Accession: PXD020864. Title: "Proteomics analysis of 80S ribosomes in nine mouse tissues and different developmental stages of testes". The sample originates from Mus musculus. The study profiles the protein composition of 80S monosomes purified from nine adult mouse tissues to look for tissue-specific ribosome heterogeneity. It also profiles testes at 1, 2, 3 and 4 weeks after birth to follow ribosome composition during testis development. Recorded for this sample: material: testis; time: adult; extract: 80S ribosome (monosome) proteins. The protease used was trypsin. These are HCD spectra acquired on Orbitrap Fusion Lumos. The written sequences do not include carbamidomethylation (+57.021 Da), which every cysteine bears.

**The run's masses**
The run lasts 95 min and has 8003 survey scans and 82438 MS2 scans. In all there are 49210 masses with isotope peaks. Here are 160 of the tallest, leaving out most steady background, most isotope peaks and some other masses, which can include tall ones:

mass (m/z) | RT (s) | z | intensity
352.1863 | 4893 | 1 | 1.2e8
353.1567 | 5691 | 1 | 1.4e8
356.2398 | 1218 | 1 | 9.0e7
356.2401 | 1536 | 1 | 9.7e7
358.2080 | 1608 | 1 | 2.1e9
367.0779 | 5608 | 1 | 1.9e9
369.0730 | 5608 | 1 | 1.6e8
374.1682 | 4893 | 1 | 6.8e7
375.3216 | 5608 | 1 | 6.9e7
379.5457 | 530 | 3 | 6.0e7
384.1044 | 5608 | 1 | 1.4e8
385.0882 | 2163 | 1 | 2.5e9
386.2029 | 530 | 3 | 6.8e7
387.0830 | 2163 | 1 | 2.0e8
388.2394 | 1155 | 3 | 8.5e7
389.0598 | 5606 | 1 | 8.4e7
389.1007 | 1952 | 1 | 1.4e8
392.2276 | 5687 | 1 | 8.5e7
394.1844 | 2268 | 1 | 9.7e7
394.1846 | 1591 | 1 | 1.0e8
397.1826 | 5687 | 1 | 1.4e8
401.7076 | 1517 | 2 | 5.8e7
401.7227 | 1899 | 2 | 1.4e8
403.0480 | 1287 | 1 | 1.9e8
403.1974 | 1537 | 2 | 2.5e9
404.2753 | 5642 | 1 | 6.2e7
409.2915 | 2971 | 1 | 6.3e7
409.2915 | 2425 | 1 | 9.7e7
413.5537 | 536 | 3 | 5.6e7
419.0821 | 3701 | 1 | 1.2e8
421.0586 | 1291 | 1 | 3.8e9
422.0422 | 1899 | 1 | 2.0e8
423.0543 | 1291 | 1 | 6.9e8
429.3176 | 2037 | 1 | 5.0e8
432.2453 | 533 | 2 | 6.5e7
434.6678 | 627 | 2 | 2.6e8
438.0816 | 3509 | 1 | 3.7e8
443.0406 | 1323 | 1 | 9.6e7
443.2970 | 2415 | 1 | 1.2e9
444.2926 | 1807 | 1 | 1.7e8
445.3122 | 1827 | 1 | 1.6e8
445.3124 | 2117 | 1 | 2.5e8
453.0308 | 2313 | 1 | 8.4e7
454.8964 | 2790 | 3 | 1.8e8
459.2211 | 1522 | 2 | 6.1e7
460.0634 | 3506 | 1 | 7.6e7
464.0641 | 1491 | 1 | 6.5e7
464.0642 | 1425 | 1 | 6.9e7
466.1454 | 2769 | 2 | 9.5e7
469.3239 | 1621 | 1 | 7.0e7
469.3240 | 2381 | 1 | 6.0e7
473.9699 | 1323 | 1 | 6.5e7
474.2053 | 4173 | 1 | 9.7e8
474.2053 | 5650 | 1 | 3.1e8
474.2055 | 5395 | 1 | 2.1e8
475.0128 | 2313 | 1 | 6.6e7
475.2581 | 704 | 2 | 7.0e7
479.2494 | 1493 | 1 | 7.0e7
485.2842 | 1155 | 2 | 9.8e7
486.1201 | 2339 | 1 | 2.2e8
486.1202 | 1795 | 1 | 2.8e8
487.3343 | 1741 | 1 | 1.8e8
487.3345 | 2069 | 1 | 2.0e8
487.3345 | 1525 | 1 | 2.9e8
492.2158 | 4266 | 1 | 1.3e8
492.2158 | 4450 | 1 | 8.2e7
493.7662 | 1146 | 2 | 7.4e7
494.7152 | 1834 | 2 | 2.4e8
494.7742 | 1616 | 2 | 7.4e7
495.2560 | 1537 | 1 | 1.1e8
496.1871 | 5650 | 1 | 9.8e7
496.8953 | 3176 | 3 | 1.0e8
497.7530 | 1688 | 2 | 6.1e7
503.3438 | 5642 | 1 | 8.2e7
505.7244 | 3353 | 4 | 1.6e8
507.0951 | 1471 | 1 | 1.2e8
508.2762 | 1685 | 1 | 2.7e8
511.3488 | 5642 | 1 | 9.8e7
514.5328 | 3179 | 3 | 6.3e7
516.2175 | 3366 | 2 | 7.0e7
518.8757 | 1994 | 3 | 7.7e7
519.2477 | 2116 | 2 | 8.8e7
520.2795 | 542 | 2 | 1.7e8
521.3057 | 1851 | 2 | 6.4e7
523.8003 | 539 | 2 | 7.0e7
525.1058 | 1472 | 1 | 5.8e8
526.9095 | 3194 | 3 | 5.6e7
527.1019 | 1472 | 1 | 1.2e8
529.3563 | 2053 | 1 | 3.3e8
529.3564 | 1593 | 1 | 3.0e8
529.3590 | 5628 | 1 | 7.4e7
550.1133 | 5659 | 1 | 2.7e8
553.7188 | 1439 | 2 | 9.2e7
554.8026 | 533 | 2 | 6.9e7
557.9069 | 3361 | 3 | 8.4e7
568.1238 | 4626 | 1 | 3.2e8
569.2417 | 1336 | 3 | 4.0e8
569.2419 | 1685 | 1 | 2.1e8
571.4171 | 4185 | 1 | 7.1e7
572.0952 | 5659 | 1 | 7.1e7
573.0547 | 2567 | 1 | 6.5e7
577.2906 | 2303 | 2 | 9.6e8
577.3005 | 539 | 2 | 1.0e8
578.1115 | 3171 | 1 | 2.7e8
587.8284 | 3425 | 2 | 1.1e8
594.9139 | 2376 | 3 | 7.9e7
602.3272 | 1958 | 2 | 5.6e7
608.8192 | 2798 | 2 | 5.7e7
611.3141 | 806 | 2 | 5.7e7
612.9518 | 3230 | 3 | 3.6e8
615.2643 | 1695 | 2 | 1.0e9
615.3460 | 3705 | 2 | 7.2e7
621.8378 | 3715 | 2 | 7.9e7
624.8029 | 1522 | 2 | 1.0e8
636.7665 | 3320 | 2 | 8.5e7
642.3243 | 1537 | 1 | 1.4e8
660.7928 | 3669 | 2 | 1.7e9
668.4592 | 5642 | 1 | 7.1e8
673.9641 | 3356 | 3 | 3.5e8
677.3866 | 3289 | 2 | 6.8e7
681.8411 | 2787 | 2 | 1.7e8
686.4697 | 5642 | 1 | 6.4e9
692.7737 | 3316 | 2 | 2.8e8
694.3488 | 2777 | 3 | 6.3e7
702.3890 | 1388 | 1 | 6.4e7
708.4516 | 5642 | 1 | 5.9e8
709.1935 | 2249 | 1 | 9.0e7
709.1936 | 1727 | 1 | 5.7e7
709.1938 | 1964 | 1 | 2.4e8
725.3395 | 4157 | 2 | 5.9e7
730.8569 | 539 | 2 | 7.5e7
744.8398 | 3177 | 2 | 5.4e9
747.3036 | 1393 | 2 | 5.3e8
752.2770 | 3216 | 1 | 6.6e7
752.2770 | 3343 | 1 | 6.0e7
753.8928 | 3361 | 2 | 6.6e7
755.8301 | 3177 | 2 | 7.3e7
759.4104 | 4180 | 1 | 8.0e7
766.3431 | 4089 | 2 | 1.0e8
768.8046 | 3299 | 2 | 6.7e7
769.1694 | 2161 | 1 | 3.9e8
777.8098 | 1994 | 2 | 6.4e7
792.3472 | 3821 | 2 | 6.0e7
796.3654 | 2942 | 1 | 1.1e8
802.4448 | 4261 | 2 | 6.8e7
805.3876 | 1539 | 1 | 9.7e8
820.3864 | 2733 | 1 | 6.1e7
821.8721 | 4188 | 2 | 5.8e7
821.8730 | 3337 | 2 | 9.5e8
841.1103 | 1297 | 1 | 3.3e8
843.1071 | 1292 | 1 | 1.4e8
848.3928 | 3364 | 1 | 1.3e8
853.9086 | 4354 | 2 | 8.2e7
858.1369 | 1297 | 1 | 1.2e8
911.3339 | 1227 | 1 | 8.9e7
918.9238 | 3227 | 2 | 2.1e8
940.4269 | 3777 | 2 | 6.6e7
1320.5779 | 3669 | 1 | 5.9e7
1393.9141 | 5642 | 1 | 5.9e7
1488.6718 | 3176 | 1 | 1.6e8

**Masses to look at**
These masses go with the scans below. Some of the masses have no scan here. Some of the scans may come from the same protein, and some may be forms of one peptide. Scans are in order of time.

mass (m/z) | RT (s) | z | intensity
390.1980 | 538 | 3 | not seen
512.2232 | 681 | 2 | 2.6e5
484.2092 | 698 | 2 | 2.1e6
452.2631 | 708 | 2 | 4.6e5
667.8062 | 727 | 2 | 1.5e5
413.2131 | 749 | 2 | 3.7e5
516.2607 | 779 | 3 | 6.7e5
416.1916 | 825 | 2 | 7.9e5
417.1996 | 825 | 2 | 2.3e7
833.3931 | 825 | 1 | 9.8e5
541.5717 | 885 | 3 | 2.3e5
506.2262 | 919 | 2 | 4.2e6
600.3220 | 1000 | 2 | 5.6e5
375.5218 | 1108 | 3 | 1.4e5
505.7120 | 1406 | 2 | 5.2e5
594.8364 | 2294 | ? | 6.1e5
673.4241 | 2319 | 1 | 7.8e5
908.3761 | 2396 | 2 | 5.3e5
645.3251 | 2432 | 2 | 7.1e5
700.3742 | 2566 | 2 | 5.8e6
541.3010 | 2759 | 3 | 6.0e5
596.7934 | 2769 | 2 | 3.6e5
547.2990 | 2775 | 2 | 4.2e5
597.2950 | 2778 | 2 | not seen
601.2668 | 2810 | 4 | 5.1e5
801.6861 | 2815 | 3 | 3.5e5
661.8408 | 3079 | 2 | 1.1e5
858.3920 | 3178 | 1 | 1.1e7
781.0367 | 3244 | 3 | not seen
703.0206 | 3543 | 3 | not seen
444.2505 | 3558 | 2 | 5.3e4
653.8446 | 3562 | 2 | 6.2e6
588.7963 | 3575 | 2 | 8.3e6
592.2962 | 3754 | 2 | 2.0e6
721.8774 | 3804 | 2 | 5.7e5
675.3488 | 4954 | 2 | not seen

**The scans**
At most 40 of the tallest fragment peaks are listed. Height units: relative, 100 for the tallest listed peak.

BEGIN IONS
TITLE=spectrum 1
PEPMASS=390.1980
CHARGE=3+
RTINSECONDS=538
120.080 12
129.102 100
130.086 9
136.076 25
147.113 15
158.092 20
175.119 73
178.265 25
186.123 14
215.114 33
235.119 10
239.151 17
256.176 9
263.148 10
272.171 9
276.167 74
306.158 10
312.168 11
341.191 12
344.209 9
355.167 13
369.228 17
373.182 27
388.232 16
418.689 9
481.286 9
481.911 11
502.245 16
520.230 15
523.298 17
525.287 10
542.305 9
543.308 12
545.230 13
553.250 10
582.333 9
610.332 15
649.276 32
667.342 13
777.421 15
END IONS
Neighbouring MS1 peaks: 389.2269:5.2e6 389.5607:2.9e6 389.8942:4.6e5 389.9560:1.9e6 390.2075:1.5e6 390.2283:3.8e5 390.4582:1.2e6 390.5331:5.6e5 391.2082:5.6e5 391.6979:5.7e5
Labelled peaks: 175.119 y1 +R | 388.232 y3 +NV | 525.287 y4 +H | 263.148 y4 2+ | 545.230 b4 | 158.092 y1-NH3 | 256.176 y2-H2O
First choice: (+43.01)-SREEVHNVR
ID confidence: 50%
From: Pyruvate dehydrogenase E1 component subunit alpha, testis-specific form, mitochondrial (Pdha2, P35487), if the peptide is right

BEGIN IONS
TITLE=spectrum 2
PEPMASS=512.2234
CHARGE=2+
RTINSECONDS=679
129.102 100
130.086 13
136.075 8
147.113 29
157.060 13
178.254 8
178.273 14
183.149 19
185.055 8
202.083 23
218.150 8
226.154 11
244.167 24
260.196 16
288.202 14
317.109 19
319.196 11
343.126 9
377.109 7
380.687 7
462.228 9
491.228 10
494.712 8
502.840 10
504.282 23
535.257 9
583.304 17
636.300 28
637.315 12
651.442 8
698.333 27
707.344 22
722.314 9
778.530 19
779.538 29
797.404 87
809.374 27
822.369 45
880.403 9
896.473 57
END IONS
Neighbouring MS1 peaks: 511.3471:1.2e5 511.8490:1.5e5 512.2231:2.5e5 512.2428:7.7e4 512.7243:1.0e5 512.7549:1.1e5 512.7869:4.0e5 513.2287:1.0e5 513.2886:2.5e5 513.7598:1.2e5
Labelled peaks: 147.113 y1 +K | 260.196 y2 +I | 535.257 y4 +CD | 636.300 y5 +T | 707.344 y6 +A | 822.369 y7 +D | 202.083 b2 +SN | 317.109 b3 +D | 129.102 y1-H2O | 130.086 y1-NH3 | 185.055 b2-NH3
First choice: SNDATCDIK
ID confidence: 99%
From: Pyruvate dehydrogenase E1 component subunit alpha, testis-specific form, mitochondrial (Pdha2, P35487)

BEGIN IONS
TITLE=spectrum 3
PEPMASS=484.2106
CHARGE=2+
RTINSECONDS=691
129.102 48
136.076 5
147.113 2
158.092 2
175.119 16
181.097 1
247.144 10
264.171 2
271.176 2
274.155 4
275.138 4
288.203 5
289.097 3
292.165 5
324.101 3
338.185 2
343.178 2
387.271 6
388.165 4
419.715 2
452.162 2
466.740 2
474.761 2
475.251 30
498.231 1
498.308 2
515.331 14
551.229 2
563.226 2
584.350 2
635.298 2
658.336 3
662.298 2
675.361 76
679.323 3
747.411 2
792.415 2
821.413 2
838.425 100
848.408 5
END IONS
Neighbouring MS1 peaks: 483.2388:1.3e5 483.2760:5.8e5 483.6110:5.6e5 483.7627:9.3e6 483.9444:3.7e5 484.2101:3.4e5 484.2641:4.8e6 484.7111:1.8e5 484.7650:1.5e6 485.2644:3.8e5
Labelled peaks: 147.113 y1 +K | 498.231 y4 +MYG | 635.298 y5 +H | 129.102 y1-H2O | 452.162 b5-H2O | 136.076 imm. Y
First choice: GGSMHMYGK
ID confidence: 90%
From: Pyruvate dehydrogenase E1 component subunit alpha, testis-specific form, mitochondrial (Pdha2, P35487)
Probable second peptide in the scan: KYCQVIR/2 at m/z 483.76, with 175.119 y1 | 288.203 y2 | 292.165 b2 | 387.271 y3 | 515.331 y4 | 675.361 y5 | 679.323 b5 | 838.425 y6

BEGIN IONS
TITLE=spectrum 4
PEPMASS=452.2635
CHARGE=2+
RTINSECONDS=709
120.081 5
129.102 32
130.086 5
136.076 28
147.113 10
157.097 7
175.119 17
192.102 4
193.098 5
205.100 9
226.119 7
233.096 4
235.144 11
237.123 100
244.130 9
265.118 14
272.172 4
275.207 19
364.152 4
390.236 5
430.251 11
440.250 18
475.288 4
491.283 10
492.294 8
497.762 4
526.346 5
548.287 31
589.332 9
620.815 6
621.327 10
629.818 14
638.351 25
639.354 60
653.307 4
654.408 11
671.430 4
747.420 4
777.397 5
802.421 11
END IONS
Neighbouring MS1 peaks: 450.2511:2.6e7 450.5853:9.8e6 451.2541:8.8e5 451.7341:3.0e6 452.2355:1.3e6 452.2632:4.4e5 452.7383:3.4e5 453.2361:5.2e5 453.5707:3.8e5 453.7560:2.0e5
Labelled peaks: 175.119 y1 +R | 671.430 y5 | 233.096 b2 +TM | 526.346 y4-NH3 | 654.408 y5-NH3 | 205.100 a2
First choice: TMQVIRR
ID confidence: 85%
From: Pyruvate dehydrogenase E1 component subunit alpha, testis-specific form, mitochondrial (Pdha2, P35487)

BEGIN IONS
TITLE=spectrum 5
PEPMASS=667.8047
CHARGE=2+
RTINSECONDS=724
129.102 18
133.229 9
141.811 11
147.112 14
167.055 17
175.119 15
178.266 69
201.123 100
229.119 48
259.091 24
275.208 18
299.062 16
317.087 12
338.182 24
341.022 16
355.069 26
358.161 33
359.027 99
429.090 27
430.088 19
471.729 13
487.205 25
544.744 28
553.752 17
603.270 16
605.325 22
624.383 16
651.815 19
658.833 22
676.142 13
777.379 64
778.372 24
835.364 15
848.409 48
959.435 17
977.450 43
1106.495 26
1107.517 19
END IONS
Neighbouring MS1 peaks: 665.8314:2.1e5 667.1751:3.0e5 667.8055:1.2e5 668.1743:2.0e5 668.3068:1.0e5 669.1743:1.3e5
Labelled peaks: 147.112 y1 +K | 275.208 y2 +K | 605.325 y6 | 777.379 y8 +GD | 848.409 y9 +A | 977.450 y10 +E | 1106.495 y11 +E | 553.752 y11 2+ | 229.119 b2 +DL | 358.161 b3 +E | 487.205 b4 +E | 129.102 y1-H2O | 959.435 y10-H2O | 544.744 y11-H2O 2+ | 201.123 a2 | 259.091 int EE
First choice: DLEEAGDSGADKK
ID confidence: 99%
From: Golgi-specific brefeldin A-resistance guanine nucleotide exchange factor 1 (Gbf1, Q6DFZ1)

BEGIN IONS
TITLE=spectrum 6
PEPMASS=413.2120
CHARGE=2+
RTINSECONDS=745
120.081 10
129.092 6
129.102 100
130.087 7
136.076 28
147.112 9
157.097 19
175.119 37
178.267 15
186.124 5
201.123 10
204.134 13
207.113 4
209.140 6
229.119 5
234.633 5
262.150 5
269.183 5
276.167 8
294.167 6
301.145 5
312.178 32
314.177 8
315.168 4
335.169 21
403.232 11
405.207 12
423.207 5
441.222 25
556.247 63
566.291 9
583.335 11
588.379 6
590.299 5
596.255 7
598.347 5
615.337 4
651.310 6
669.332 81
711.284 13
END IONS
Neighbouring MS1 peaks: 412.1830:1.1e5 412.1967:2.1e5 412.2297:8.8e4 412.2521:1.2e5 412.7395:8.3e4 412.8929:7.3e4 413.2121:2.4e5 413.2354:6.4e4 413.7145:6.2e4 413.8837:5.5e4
Labelled peaks: 175.119 y1 +R | 312.178 y2 +H | 441.222 y3 +E | 556.247 y4 +D | 669.332 y5 +L | 335.169 y5 2+ | 157.097 b2 +GV | 651.310 b6 | 294.167 y2-H2O | 423.207 y3-H2O | 129.102 a2 | 201.123 int LD-CO | 229.119 int LD
First choice: GVLDEHR
ID confidence: 98%
From: RING finger protein 151 (Rnf151, Q9CQ29)

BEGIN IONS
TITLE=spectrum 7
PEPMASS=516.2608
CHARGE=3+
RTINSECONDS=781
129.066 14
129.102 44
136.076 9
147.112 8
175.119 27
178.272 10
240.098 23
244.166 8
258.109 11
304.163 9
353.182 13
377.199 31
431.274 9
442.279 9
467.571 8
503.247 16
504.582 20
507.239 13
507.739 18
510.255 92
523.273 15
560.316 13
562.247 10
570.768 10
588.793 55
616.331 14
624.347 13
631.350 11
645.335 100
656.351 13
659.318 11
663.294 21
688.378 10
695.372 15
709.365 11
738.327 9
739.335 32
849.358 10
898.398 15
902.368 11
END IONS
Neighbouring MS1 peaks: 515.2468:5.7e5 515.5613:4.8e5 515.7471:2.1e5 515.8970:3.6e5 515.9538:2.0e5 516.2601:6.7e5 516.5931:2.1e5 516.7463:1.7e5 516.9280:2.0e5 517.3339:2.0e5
Labelled peaks: 175.119 y1 +R | 431.274 y3 +QK | 560.316 y4 +E | 631.350 y5 +A | 523.273 y8 2+ +REE | 588.793 y9 2+ +M | 645.335 y10 2+ +L | 709.365 y11 2+ +Q | 258.109 b2 +EQ | 240.098 b2-H2O | 353.182 b3-H2O | 898.398 b7-H2O | 510.255 precursor-H2O 3+
First choice: EQLMREEAEQKR
ID confidence: 99%
From: Caprin-1 (Caprin1, Q60865)

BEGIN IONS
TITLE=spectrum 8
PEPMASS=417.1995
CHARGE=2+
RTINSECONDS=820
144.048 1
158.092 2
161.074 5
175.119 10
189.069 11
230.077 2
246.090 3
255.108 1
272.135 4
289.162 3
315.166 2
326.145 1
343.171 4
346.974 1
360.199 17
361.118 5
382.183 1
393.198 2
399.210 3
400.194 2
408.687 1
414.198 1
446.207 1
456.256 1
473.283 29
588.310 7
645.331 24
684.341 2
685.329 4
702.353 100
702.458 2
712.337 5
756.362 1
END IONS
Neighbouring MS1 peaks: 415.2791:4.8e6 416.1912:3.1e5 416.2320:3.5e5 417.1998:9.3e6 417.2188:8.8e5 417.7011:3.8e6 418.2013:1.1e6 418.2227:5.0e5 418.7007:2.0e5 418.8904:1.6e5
Labelled peaks: 175.119 y1 +R | 289.162 y2 +N | 360.199 y3 +A | 473.283 y4 +I | 588.310 y5 +D | 645.331 y6 +G | 702.353 y7 +G | 189.069 b2 +MG | 246.090 b3 +G | 361.118 b4 +D | 158.092 y1-NH3 | 272.135 y2-NH3 | 343.171 y3-NH3 | 456.256 y4-NH3 | 684.341 y7-H2O | 685.329 y7-NH3 | 161.074 a2 | 408.687 precursor-NH3 2+ | 230.077 int GGD | 414.198 int DIAN
First choice: MGGDIANR
ID confidence: 99%
From: Proliferation-associated protein 2G4 (Pa2g4, P50580)

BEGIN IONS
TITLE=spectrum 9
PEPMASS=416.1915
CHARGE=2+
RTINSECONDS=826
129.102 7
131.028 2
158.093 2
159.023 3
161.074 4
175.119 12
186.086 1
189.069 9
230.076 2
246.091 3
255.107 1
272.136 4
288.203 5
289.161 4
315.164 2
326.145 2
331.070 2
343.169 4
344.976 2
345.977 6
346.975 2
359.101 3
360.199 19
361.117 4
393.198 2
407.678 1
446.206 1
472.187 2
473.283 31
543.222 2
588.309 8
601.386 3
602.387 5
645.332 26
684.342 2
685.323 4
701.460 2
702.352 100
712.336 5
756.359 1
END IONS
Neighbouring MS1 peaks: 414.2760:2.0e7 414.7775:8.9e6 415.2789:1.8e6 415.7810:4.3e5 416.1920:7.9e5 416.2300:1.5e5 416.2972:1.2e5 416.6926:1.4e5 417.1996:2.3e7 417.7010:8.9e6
Labelled peaks: no assignments
First choice: no peptide assigned

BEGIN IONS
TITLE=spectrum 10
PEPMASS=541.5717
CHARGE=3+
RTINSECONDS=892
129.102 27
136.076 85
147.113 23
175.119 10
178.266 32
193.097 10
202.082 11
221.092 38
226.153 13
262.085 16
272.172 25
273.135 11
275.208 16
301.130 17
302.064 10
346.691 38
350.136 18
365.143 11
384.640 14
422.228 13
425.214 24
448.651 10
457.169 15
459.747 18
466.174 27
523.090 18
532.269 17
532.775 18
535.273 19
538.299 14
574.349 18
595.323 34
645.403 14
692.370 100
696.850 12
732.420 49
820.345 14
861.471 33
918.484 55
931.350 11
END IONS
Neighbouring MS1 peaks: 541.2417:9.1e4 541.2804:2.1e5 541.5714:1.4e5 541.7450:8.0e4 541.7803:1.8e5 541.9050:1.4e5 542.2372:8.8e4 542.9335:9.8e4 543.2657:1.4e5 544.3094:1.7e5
Labelled peaks: 175.119 y1 +R | 425.214 y3 +SY | 538.299 y4 +I | 595.323 y5 +G | 692.370 y6 +P | 346.691 y6 2+ | 301.130 b2 +YH | 365.143 b6 2+ | 931.350 b8 +SD | 466.174 b8 2+ | 457.169 b8-H2O 2+ | 273.135 a2 | 136.076 imm. Y
First choice: YHGHSM(+15.99)SDPGISYR
ID confidence: 99%
From: Pyruvate dehydrogenase E1 component subunit alpha, testis-specific form, mitochondrial (Pdha2, P35487)

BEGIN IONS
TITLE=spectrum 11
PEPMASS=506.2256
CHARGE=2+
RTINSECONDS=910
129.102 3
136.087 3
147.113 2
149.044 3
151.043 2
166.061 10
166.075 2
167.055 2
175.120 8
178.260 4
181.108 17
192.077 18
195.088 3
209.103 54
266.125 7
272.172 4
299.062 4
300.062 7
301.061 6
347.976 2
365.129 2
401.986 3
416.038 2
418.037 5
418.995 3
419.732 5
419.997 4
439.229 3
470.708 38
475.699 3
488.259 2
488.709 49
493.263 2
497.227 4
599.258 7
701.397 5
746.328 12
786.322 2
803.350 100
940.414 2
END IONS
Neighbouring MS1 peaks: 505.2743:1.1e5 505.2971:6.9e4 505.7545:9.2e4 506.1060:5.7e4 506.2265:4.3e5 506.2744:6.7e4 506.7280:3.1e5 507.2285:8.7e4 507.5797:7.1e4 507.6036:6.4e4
Labelled peaks: 175.120 y1 +R | 439.229 y3 +YT | 599.258 y4 +C | 746.328 y5 +F | 803.350 y6 +G | 940.414 y7 +H | 470.708 y7 2+ | 209.103 b2 +AH | 266.125 b3 +G | 786.322 y6-NH3 | 181.108 a2 | 195.088 int HG | 365.129 int GFC
First choice: AHGFCYTR
ID confidence: 99%
From: Pyruvate dehydrogenase E1 component subunit alpha, testis-specific form, mitochondrial (Pdha2, P35487)

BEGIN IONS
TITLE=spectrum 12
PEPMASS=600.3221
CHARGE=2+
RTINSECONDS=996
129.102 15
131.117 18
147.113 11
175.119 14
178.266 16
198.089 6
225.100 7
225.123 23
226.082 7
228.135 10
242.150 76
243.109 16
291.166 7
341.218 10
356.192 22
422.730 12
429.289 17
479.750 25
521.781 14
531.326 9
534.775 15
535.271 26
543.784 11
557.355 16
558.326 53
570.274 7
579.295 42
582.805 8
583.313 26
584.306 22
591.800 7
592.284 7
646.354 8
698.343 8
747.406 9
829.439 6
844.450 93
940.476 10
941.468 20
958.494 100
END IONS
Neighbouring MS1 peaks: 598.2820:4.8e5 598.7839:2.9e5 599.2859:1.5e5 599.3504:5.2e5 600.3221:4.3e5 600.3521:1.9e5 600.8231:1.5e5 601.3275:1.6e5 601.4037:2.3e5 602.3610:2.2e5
Labelled peaks: 147.113 y1 +K | 531.326 y4 +QQK | 646.354 y5 +D | 747.406 y6 +T | 844.450 y7 +P | 422.730 y7 2+ | 958.494 y8 +N | 479.750 y8 2+ | 543.784 y9 2+ +Q | 242.150 b2 +IQ | 356.192 b3 +N | 129.102 y1-H2O | 940.476 y8-H2O | 941.468 y8-NH3 | 534.775 y9-H2O 2+ | 535.271 y9-NH3 2+ | 225.123 b2-NH3 | 243.109 int QN | 698.343 int PTDQQK
First choice: IQNPTDQQKK
ID confidence: 99%
From: Proliferation-associated protein 2G4 (Pa2g4, P50580)

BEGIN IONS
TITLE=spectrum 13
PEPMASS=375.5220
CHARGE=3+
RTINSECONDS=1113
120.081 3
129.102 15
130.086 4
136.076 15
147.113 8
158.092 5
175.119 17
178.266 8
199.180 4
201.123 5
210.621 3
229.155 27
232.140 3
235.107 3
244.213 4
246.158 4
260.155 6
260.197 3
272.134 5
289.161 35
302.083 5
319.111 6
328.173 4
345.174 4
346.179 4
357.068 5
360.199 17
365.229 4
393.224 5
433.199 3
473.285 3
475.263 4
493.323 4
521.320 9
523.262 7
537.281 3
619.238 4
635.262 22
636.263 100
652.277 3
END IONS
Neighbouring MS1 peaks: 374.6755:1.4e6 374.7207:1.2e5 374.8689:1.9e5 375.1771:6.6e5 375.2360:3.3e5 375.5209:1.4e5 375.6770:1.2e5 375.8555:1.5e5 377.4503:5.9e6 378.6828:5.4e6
Compared with scan 8, the neutral mass is about 291.16 Da heavier. Recurring here: that scan's y1, y2, y3 and y4. Shifted by that mass: scan 8's b4 to 652.277 (b6 here).
Labelled peaks: 175.119 y1 +R | 289.161 y2 +N | 360.199 y3 +A | 473.285 y4 +I | 652.277 b6 | 158.092 y1-NH3 | 272.134 y2-NH3 | 136.076 imm. Y
First choice: YKMGGDIANR
ID confidence: 90%
From: Proliferation-associated protein 2G4 (Pa2g4, P50580)

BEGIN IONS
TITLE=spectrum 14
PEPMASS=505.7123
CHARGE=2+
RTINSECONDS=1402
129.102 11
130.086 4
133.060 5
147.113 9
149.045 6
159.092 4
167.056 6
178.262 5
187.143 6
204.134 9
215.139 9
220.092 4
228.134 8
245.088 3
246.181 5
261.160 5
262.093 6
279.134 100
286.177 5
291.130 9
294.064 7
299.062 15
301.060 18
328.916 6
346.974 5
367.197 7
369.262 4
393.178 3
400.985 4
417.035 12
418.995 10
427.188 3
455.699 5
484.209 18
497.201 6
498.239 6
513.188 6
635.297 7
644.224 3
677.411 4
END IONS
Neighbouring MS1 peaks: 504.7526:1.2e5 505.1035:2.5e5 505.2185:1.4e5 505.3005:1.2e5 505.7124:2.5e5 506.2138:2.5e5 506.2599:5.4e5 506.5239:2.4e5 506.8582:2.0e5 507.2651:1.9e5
Relative to scan 3, the neutral mass is about 43.00 Da heavier. Shared peaks include that scan's y1, y4 and y5.
Labelled peaks: 147.113 y1 +K | 204.134 y2 +G | 367.197 y3 +Y | 498.239 y4 +M | 635.297 y5 +H | 427.188 y7 2+ +SM | 455.699 y8 2+ +G | 245.088 b3 +(+43.01)-GGS | 513.188 b5 +MH | 644.224 b6 +M | 129.102 y1-H2O | 130.086 y1-NH3 | 497.201 precursor-NH3 2+
First choice: (+43.01)-GGSMHMYGK
ID confidence: 85%
From: Pyruvate dehydrogenase E1 component subunit alpha, testis-specific form, mitochondrial (Pdha2, P35487)

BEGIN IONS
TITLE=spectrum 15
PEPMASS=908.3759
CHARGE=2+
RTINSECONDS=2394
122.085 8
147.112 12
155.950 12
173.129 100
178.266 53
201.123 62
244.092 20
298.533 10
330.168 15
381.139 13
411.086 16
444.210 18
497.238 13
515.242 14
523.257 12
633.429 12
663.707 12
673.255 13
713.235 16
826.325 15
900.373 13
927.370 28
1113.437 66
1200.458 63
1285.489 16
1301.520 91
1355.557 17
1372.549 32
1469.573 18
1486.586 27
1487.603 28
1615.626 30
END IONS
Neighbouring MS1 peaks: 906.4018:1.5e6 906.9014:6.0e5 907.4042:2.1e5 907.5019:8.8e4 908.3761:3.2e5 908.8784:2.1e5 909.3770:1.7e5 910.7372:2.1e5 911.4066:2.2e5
Labelled peaks: 713.235 y7 | 826.325 y8 +L | 927.370 y9 +T | 1113.437 y11 +GE | 1200.458 y12 +S | 1301.520 y13 +T | 1372.549 y14 +A | 1486.586 y15 +N | 1615.626 y16 +E | 201.123 b2 +TV | 330.168 b3 +E | 444.210 b4 +N | 515.242 b5 +A | 244.092 y3-H2O | 1469.573 y15-NH3 | 497.238 b5-H2O | 173.129 a2
First choice: TVENATSGETLEENGAGD with a sodium ion in place of a proton (+21.982 Da) (unlocalised)
ID confidence: 90%
From: Proliferation-associated protein 2G4 (Pa2g4, P50580)

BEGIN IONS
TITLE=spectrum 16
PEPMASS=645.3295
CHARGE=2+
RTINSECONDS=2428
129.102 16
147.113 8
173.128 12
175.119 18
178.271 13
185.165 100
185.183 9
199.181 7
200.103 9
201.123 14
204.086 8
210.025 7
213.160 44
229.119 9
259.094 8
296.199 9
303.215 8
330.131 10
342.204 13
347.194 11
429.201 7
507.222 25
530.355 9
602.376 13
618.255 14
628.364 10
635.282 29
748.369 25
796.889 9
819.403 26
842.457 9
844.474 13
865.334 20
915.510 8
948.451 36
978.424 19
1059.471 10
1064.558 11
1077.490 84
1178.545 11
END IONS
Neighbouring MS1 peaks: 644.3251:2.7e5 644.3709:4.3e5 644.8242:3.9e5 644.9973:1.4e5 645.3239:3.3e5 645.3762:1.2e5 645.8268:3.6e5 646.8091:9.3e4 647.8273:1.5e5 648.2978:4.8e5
Labelled peaks: 147.113 y1 +K | 347.194 y3 +AE | 507.222 y4 +C | 635.282 y5 +Q | 748.369 y6 +I | 819.403 y7 +A | 948.451 y8 +E | 1077.490 y9 +E | 213.160 b2 +LV | 342.204 b3 +E | 129.102 y1-H2O | 618.255 y5-NH3 | 1059.471 y9-H2O | 185.165 a2 | 201.123 int VE-CO | 229.119 int VE | 259.094 int EE | 330.131 int EEA | 429.201 int VEEA
First choice: LVEEAIQCAEK
ID confidence: 90%
From: Enoyl-CoA hydratase, mitochondrial (Echs1, Q8BH95)

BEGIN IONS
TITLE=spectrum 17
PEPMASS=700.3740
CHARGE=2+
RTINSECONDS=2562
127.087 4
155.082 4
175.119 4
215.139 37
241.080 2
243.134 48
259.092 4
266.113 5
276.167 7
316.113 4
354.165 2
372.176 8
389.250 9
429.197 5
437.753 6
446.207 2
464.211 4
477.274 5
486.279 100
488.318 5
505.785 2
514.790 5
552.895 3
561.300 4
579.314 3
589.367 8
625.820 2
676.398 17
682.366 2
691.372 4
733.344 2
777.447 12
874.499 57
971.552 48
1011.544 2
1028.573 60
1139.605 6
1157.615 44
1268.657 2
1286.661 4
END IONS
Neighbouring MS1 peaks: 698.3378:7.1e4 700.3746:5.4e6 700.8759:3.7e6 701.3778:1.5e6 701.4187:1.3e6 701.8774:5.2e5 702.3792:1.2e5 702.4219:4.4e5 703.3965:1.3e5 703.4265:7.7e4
Labelled peaks: 175.119 y1 +R | 276.167 y2 +T | 389.250 y3 +L | 488.318 y4 +V | 589.367 y5 +T | 676.398 y6 +S | 777.447 y7 +T | 874.499 y8 +P | 437.753 y8 2+ | 971.552 y9 +P | 486.279 y9 2+ | 1028.573 y10 +G | 514.790 y10 2+ | 1157.615 y11 +E | 579.314 y11 2+ | 1286.661 y12 +E | 243.134 b2 +LE | 372.176 b3 +E | 429.197 b4 +G | 477.274 y9-H2O 2+ | 1011.544 y10-NH3 | 505.785 y10-H2O 2+ | 1139.605 y11-H2O | 1268.657 y12-H2O | 354.165 b3-H2O | 215.139 a2 | 691.372 precursor-H2O 2+ | 127.087 int GP-CO | 155.082 int GP | 241.080 int EE-H2O | 259.092 int EE | 316.113 int EEG
First choice: LEEGPPTSTVLTR
ID confidence: 99%
From: Pyruvate dehydrogenase E1 component subunit alpha, testis-specific form, mitochondrial (Pdha2, P35487)

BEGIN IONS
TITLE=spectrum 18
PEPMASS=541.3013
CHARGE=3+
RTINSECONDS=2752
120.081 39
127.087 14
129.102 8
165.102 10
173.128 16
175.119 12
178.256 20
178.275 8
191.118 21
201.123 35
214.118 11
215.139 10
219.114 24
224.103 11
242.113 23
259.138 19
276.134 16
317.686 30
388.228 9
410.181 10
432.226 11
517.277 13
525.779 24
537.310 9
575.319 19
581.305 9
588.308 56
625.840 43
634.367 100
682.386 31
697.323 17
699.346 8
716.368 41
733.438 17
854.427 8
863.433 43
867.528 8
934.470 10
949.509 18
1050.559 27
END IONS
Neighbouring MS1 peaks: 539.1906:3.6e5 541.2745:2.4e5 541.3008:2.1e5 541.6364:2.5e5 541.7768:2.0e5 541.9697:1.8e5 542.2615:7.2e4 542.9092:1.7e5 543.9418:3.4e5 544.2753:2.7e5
Labelled peaks: 175.119 y1 +R | 537.310 y4 +FSK | 634.367 y5 +P | 317.686 y5 2+ | 733.438 y6 +V | 949.509 y8 +SE | 1050.559 y9 +T | 525.779 y9 2+ | 575.319 y10 2+ +V | 625.840 y11 2+ +T | 682.386 y12 2+ +I | 259.138 b2 +SK(+43.01) | 517.277 y9-NH3 2+ | 242.113 b2-NH3 | 173.128 int TV-CO | 201.123 int TV | 215.139 int IT | 120.081 imm. F
First choice: SK(+43.01)ITVTSEVPFSKR
ID confidence: 80%
Not ruled out: (+43.01)-SKITVTSEVPFSKR, probability 5%
From: Large ribosomal subunit protein eL22 (Rpl22, P67984)

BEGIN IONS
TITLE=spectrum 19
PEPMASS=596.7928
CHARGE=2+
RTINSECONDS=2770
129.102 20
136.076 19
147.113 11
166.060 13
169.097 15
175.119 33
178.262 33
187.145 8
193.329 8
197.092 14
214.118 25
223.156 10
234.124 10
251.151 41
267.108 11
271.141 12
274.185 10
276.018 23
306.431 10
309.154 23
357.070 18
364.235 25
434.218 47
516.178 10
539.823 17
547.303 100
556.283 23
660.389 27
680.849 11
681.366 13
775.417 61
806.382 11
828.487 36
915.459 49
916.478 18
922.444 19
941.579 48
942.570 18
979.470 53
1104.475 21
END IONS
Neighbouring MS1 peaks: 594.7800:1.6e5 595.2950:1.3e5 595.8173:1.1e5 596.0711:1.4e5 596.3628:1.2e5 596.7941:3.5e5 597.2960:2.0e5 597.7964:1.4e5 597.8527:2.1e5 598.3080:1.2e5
Labelled peaks: 175.119 y1 +R | 274.185 y2 +V | 434.218 y3 +C | 547.303 y4 +L | 660.389 y5 +I | 775.417 y6 +D | 922.444 y7 +M(+15.99) | 979.470 y8 +G | 214.118 b2 +VN | 271.141 b3 +G | 197.092 b2-NH3 | 516.178 b5-NH3
First choice: VNGM(+15.99)DILCVR
ID confidence: 99%
From: Pyruvate dehydrogenase E1 component subunit alpha, testis-specific form, mitochondrial (Pdha2, P35487)

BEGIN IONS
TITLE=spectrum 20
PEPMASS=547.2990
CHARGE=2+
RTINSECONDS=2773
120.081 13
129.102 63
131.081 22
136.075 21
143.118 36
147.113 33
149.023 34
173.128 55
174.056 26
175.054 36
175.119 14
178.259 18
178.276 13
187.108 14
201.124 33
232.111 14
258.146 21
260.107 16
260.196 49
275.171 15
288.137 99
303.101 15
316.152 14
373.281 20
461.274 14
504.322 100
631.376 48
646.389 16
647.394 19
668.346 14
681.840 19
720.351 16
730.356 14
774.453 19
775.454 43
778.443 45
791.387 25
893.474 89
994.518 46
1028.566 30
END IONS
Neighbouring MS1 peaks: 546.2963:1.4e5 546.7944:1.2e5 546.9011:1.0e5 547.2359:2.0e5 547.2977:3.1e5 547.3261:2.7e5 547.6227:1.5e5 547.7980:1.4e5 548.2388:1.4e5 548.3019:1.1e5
Labelled peaks: 147.113 y1 +K | 275.171 y2 +Q | 461.274 y4 +SV | 631.376 y6 +GL | 778.443 y7 +F | 893.474 y8 +D | 994.518 y9 +T | 201.124 b2 +VT | 316.152 b3 +D | 720.351 b7 | 129.102 y1-H2O | 258.146 y2-NH3 | 173.128 a2 | 120.081 imm. F
First choice: VTDFGLSVQK
ID confidence: 99%
From: Serine/threonine-protein kinase 33 (Stk33, Q924X7)

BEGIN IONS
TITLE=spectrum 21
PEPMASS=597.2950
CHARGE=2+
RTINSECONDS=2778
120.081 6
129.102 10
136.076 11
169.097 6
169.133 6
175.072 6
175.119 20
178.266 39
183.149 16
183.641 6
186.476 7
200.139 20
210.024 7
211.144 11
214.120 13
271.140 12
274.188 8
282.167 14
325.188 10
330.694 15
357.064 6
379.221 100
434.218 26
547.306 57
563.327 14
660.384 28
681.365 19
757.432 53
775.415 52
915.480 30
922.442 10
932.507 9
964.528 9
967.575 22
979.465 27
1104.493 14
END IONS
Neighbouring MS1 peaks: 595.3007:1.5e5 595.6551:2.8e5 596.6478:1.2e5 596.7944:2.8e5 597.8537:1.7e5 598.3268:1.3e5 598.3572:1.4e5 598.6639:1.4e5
Labelled peaks: 175.119 y1 +R | 274.188 y2 +V | 434.218 y3 +C | 547.306 y4 +L | 660.384 y5 +I | 330.694 y5 2+ | 775.415 y6 +D | 922.442 y7 +M(+15.99) | 979.465 y8 +G | 214.120 b2 +VN | 271.140 b3 +G
First choice: VNGM(+15.99)DILCVR isolated at M+1
ID confidence: 99%
From: Pyruvate dehydrogenase E1 component subunit alpha, testis-specific form, mitochondrial (Pdha2, P35487)

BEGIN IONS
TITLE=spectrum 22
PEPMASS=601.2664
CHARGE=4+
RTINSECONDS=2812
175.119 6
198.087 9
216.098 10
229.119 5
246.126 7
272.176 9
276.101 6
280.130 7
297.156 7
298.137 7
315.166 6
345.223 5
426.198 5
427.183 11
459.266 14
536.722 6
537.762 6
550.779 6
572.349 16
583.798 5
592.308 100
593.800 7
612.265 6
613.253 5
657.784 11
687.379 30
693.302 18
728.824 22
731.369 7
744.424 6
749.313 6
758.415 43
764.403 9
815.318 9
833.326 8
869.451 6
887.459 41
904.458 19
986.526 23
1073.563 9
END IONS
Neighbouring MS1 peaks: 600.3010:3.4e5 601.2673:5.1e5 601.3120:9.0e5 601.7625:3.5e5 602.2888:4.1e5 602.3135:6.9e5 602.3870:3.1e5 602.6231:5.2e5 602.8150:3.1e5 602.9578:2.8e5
Labelled peaks: 175.119 y1 +R | 749.313 y5 | 536.722 y8 2+ +GEH | 657.784 y10 2+ +LE | 693.302 y11 2+ +A | 728.824 y12 2+ +A | 833.326 b8 | 815.318 b8-H2O
First choice: CPLGCGSTLAALEGEHHNCYR
ID confidence: 90%
From: RING finger protein 151 (Rnf151, Q9CQ29)

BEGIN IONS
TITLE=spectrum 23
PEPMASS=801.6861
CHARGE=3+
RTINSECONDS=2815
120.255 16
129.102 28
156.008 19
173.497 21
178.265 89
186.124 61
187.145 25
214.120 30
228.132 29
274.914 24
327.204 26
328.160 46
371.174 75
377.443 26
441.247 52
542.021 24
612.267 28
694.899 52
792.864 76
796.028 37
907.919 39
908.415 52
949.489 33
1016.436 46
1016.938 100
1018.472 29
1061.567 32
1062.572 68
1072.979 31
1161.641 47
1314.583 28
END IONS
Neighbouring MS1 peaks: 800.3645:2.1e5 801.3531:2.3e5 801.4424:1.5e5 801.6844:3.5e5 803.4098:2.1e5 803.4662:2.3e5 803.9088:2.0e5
Labelled peaks: 612.267 y4 | 1314.583 y10 | 907.919 y16 2+ | 1016.436 y18 2+ +GC | 1072.979 y19 2+ +L | 371.174 b3 +CPL | 908.415 y16 2+ isotope | 1016.938 y18 2+ isotope
First choice: CPLGCGSTLAALEGEHHNCYR isolated at M+1
ID confidence: 90%
From: RING finger protein 151 (Rnf151, Q9CQ29)

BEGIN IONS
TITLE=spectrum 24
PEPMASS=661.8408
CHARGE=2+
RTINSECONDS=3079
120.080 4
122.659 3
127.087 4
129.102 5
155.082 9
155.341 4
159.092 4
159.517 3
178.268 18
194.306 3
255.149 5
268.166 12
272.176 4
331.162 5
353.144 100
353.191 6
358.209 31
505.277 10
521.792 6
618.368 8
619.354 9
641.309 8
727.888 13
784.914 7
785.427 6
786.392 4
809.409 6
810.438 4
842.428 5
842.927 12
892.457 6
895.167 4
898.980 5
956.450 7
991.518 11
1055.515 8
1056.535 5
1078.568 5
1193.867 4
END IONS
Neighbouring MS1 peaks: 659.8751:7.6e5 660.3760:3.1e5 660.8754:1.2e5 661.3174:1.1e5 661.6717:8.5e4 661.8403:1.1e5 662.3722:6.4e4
Labelled peaks: 809.409 y6 | 956.450 y7 +M(+15.99) | 1055.515 y8 +V | 155.082 b2 +GP | 268.166 b3 +I | 892.457 y7-CH4SO | 991.518 y8-CH4SO | 127.087 a2
First choice: GPIVM(+15.99)ELQTYR
ID confidence: 90%
From: Pyruvate dehydrogenase E1 component subunit alpha, testis-specific form, mitochondrial (Pdha2, P35487)

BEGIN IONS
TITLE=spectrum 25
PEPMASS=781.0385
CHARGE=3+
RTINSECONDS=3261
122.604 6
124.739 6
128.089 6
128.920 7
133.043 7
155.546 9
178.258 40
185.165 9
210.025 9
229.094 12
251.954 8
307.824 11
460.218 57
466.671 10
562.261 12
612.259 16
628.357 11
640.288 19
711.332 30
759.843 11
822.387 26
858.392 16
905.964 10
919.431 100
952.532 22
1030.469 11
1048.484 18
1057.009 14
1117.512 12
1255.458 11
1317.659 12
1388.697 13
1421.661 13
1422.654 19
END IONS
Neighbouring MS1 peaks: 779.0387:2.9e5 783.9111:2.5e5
Labelled peaks: no assignments
First choice: none found

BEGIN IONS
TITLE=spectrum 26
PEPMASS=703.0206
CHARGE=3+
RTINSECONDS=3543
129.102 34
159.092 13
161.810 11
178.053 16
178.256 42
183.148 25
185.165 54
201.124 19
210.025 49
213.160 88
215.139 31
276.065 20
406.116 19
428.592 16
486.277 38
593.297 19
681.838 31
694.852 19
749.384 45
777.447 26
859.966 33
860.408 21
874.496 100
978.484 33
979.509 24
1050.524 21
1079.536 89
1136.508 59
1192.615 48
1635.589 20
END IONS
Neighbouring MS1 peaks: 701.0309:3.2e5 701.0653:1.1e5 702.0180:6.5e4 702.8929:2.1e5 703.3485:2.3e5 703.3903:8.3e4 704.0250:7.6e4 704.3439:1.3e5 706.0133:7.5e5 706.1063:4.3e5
Compared with scan 17, the neutral mass is about 707.31 Da heavier. Shared peaks include that scan's y7, y8 and y9 2+. Shifted by that mass: that scan's b4 to 1136.508 (b9 here).
Labelled peaks: 777.447 y7 | 874.496 y8 +P | 486.277 y9 2+ +P | 859.966 y15 2+ | 276.065 b2 +CD | 1136.508 b9
First choice: CDLYRLEEGPPTSTVLTR
ID confidence: 90%
From: Pyruvate dehydrogenase E1 component subunit alpha, testis-specific form, mitochondrial (Pdha2, P35487)

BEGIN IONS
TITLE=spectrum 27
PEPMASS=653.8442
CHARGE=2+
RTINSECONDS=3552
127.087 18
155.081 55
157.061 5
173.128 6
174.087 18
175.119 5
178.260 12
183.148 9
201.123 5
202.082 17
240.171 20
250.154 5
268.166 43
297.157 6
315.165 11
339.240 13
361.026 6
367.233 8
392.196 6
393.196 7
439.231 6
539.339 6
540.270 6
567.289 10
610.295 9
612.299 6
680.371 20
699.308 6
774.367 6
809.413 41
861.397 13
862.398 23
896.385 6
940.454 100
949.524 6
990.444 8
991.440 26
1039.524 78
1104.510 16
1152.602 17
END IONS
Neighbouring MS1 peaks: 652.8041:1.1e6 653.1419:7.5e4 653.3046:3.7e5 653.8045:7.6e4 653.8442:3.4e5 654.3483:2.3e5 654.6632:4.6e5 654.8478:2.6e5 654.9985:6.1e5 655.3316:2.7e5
Compared with scan 24, the neutral mass is about 15.99 Da lighter. Recurring here: scan 24's b2, b3 and y6. Moved by the same mass: scan 24's y7 to 940.454, y8 to 1039.524.
Labelled peaks: 175.119 y1 +R | 439.231 y3 +TY | 567.289 y4 +Q | 680.371 y5 +L | 809.413 y6 +E | 940.454 y7 +M | 1039.524 y8 +V | 1152.602 y9 +I | 155.081 b2 +GP | 268.166 b3 +I | 367.233 b4 +V | 250.154 b3-H2O | 127.087 a2 | 240.171 a3 | 339.240 a4
First choice: GPIVMELQTYR
ID confidence: 99%
From: Pyruvate dehydrogenase E1 component subunit alpha, testis-specific form, mitochondrial (Pdha2, P35487)

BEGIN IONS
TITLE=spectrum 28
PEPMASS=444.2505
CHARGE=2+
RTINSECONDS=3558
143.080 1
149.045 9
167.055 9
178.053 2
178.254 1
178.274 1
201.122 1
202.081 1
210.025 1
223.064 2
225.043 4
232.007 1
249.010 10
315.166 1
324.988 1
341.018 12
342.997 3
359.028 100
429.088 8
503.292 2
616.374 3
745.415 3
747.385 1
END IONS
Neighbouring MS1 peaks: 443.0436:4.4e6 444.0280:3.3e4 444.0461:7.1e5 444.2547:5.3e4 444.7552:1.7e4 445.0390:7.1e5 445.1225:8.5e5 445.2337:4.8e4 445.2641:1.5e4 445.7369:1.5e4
Labelled peaks: 503.292 y4 | 616.374 y5 +L | 745.415 y6 +E | 143.080 b2 +AA
First choice: AAELTVQR
ID confidence: 90%
From: Uncharacterized protein (9230104M06Rik, Q8BM93)

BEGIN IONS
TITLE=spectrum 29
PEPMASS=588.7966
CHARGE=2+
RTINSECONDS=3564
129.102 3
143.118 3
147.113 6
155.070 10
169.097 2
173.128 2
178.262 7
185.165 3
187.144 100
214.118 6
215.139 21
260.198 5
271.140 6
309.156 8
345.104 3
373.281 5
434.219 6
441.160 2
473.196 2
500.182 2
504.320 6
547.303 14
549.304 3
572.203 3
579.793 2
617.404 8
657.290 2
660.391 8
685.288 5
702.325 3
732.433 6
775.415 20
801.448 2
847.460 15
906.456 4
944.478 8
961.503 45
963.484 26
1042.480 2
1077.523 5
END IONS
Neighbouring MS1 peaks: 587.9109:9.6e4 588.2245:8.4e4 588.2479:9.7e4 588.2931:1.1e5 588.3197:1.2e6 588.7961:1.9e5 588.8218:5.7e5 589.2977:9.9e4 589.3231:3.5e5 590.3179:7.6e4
Relative to scan 19, this peptide measures about 15.99 Da lighter. The peaks in common include that scan's b2, b3, y3, y4, y5 and y6. Shifted by that mass: that scan's y7 to 906.456, y8 to 963.484.
Labelled peaks: 434.219 y3 +CVR | 547.303 y4 +L | 660.391 y5 +I | 775.415 y6 +D | 906.456 y7 +M | 963.484 y8 +G | 1077.523 y9 +N | 214.118 b2 +VN | 271.140 b3 +G | 500.182 b5-NH3 | 579.793 precursor-H2O 2+
First choice: VNGMDILCVR
ID confidence: 99%
From: Pyruvate dehydrogenase E1 component subunit alpha, testis-specific form, mitochondrial (Pdha2, P35487)
Probable second peptide in the scan: TLDNDIMLIK/2 at m/z 588.32, with 147.113 y1 | 215.139 b2 | 260.198 y2 | 373.281 y3 | 504.320 y4 | 617.404 y5 | 732.433 y6 | 961.503 y8

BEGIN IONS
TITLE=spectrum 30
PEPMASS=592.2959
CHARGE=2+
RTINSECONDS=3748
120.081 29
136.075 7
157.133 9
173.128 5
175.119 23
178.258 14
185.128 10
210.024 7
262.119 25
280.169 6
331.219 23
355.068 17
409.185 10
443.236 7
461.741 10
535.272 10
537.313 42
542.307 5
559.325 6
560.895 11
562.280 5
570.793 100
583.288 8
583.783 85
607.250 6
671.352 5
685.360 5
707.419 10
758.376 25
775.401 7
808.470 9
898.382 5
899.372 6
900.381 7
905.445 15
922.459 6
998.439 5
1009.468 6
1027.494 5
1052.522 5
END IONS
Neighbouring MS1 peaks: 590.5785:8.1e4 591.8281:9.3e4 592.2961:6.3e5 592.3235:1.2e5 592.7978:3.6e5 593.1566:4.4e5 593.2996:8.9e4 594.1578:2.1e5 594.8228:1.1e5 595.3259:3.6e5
Labelled peaks: 175.119 y1 +R | 331.219 y2 +R | 559.325 y4 +VE | 280.169 y4 2+ | 775.401 y6 +SE | 922.459 y7 +F | 461.741 y7 2+ | 535.272 y8 2+ +F | 262.119 b2 +(+43.01)-AF | 409.185 b3 +F | 1009.468 b8 | 443.236 y3-NH3 | 542.307 y4-NH3 | 671.352 y5-NH3 | 758.376 y6-NH3 | 905.445 y7-NH3 | 1052.522 y8-NH3 | 607.250 b5-H2O | 583.288 precursor-H2O 2+ | 583.783 precursor-NH3 2+ | 120.081 imm. F
First choice: (+43.01)-AFFSEVERR
ID confidence: 90%
From: Proliferation-associated protein 2G4 (Pa2g4, P50580)

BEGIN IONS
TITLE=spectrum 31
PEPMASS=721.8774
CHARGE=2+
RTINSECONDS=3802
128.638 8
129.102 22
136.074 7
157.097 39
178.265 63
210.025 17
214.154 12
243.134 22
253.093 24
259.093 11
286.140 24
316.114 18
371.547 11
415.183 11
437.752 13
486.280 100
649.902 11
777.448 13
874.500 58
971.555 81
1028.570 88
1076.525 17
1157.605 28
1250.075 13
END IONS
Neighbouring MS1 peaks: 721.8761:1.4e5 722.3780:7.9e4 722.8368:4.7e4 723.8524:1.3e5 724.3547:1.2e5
Compared with scan 17, this peptide measures about 43.01 Da heavier. Shared peaks include that scan's y7, y8, y8 2+, y9, y9 2+, y10 and y11. Moved by the same mass: that scan's b2 to 286.140, b3 to 415.183.
Labelled peaks: 777.448 y7 | 874.500 y8 +P | 437.752 y8 2+ | 971.555 y9 +P | 486.280 y9 2+ | 1028.570 y10 +G | 1157.605 y11 +E | 157.097 b1 +(+43.01)-L | 286.140 b2 +E | 415.183 b3 +E | 129.102 a1 | 259.093 int EE | 316.114 int EEG
First choice: (+43.01)-LEEGPPTSTVLTR
ID confidence: 90%
From: Pyruvate dehydrogenase E1 component subunit alpha, testis-specific form, mitochondrial (Pdha2, P35487)

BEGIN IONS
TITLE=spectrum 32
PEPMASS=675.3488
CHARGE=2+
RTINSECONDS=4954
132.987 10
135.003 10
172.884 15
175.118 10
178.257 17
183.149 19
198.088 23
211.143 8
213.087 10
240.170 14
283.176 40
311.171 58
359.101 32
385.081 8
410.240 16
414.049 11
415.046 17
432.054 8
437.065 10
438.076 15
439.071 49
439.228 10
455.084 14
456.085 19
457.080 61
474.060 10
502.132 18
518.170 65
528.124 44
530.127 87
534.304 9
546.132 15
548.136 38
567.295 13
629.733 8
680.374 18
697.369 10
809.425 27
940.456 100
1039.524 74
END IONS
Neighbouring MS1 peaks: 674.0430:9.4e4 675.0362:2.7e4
Compared with scan 27, this peptide measures about 43.01 Da heavier. Recurring here: that scan's y1, y3, y4, y5, y6, y7 and y8. Moved by the same mass: that scan's b2 to 198.088, b3 to 311.171, b4 to 410.240.
Labelled peaks: 175.118 y1 +R | 439.228 y3 +TY | 567.295 y4 +Q | 680.374 y5 +L | 809.425 y6 +E | 940.456 y7 +M | 1039.524 y8 +V | 198.088 b2 +(+43.01)-GP | 311.171 b3 +I | 410.240 b4 +V | 283.176 a3
First choice: (+43.01)-GPIVMELQTYR
ID confidence: 85%
From: Pyruvate dehydrogenase E1 component subunit alpha, testis-specific form, mitochondrial (Pdha2, P35487)

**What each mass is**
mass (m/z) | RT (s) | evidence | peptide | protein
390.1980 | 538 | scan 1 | (+43.01)-SREEVHNVR (only a guess) | Pdha2, if the peptide is right
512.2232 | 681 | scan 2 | SNDATCDIK | Pdha2
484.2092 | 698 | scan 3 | GGSMHMYGK | Pdha2
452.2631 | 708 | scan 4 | TMQVIRR | Pdha2
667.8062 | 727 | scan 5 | DLEEAGDSGADKK | Gbf1
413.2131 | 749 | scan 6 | GVLDEHR | Rnf151
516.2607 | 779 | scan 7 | EQLMREEAEQKR | Caprin1
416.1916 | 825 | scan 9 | unknown | -
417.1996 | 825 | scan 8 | MGGDIANR | Pa2g4
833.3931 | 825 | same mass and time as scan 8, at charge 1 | MGGDIANR | Pa2g4
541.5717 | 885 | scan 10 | YHGHSM(+15.99)SDPGISYR | Pdha2
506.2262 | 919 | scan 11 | AHGFCYTR | Pdha2
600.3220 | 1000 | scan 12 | IQNPTDQQKK | Pa2g4
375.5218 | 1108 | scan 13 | YKMGGDIANR | Pa2g4
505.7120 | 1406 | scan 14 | (+43.01)-GGSMHMYGK | Pdha2
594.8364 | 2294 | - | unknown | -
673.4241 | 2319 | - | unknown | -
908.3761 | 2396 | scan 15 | TVENATSGETLEENGAGD and a sodium ion in place of a proton (+21.982 Da), position not fixed by the fragments | Pa2g4
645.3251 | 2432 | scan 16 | LVEEAIQCAEK | Echs1
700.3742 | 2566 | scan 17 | LEEGPPTSTVLTR | Pdha2
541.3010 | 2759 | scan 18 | SK(+43.01)ITVTSEVPFSKR (site uncertain) | Rpl22
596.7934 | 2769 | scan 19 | VNGM(+15.99)DILCVR | Pdha2
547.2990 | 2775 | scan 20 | VTDFGLSVQK | Stk33
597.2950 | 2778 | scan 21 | VNGM(+15.99)DILCVR isolated at M+1 | Pdha2
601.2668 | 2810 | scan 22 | CPLGCGSTLAALEGEHHNCYR | Rnf151
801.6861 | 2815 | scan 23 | CPLGCGSTLAALEGEHHNCYR isolated at M+1 | Rnf151
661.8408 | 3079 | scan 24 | GPIVM(+15.99)ELQTYR | Pdha2
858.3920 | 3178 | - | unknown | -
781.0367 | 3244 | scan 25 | unknown | -
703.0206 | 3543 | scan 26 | CDLYRLEEGPPTSTVLTR | Pdha2
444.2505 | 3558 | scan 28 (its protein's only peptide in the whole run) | AAELTVQR | Uncharacterized protein (Q8BM93) (rests on one peptide)
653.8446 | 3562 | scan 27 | GPIVMELQTYR | Pdha2
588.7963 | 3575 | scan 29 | VNGMDILCVR | Pdha2
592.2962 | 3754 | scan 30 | (+43.01)-AFFSEVERR | Pa2g4
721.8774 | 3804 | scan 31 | (+43.01)-LEEGPPTSTVLTR | Pdha2
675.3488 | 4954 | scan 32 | (+43.01)-GPIVMELQTYR | Pdha2

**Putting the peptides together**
- Scans 2, 3, 4, 10, 11, 14, 17, 19, 21, 24, 26, 27, 29, 31 and 32: 9 peptides of Pyruvate dehydrogenase E1 component subunit alpha, testis-specific form, mitochondrial (Pdha2, P35487). These scans cover residues 32-40, 42-59, 68-74, 121-128, 151-159, 255-264 and 279-303 of its 391 residues. Scan 1 may belong here too.
- Scans 6, 22 and 23: 2 peptides of RING finger protein 151 (Rnf151, Q9CQ29). These scans cover residues 125-131 and 142-162 of its 239 residues.
- Scans 8, 12, 13, 15 and 30: 5 peptides of Proliferation-associated protein 2G4 (Pa2g4, P50580). These scans cover residues 21-30, 202-211, 264-272 and 377-394 of its 394 residues.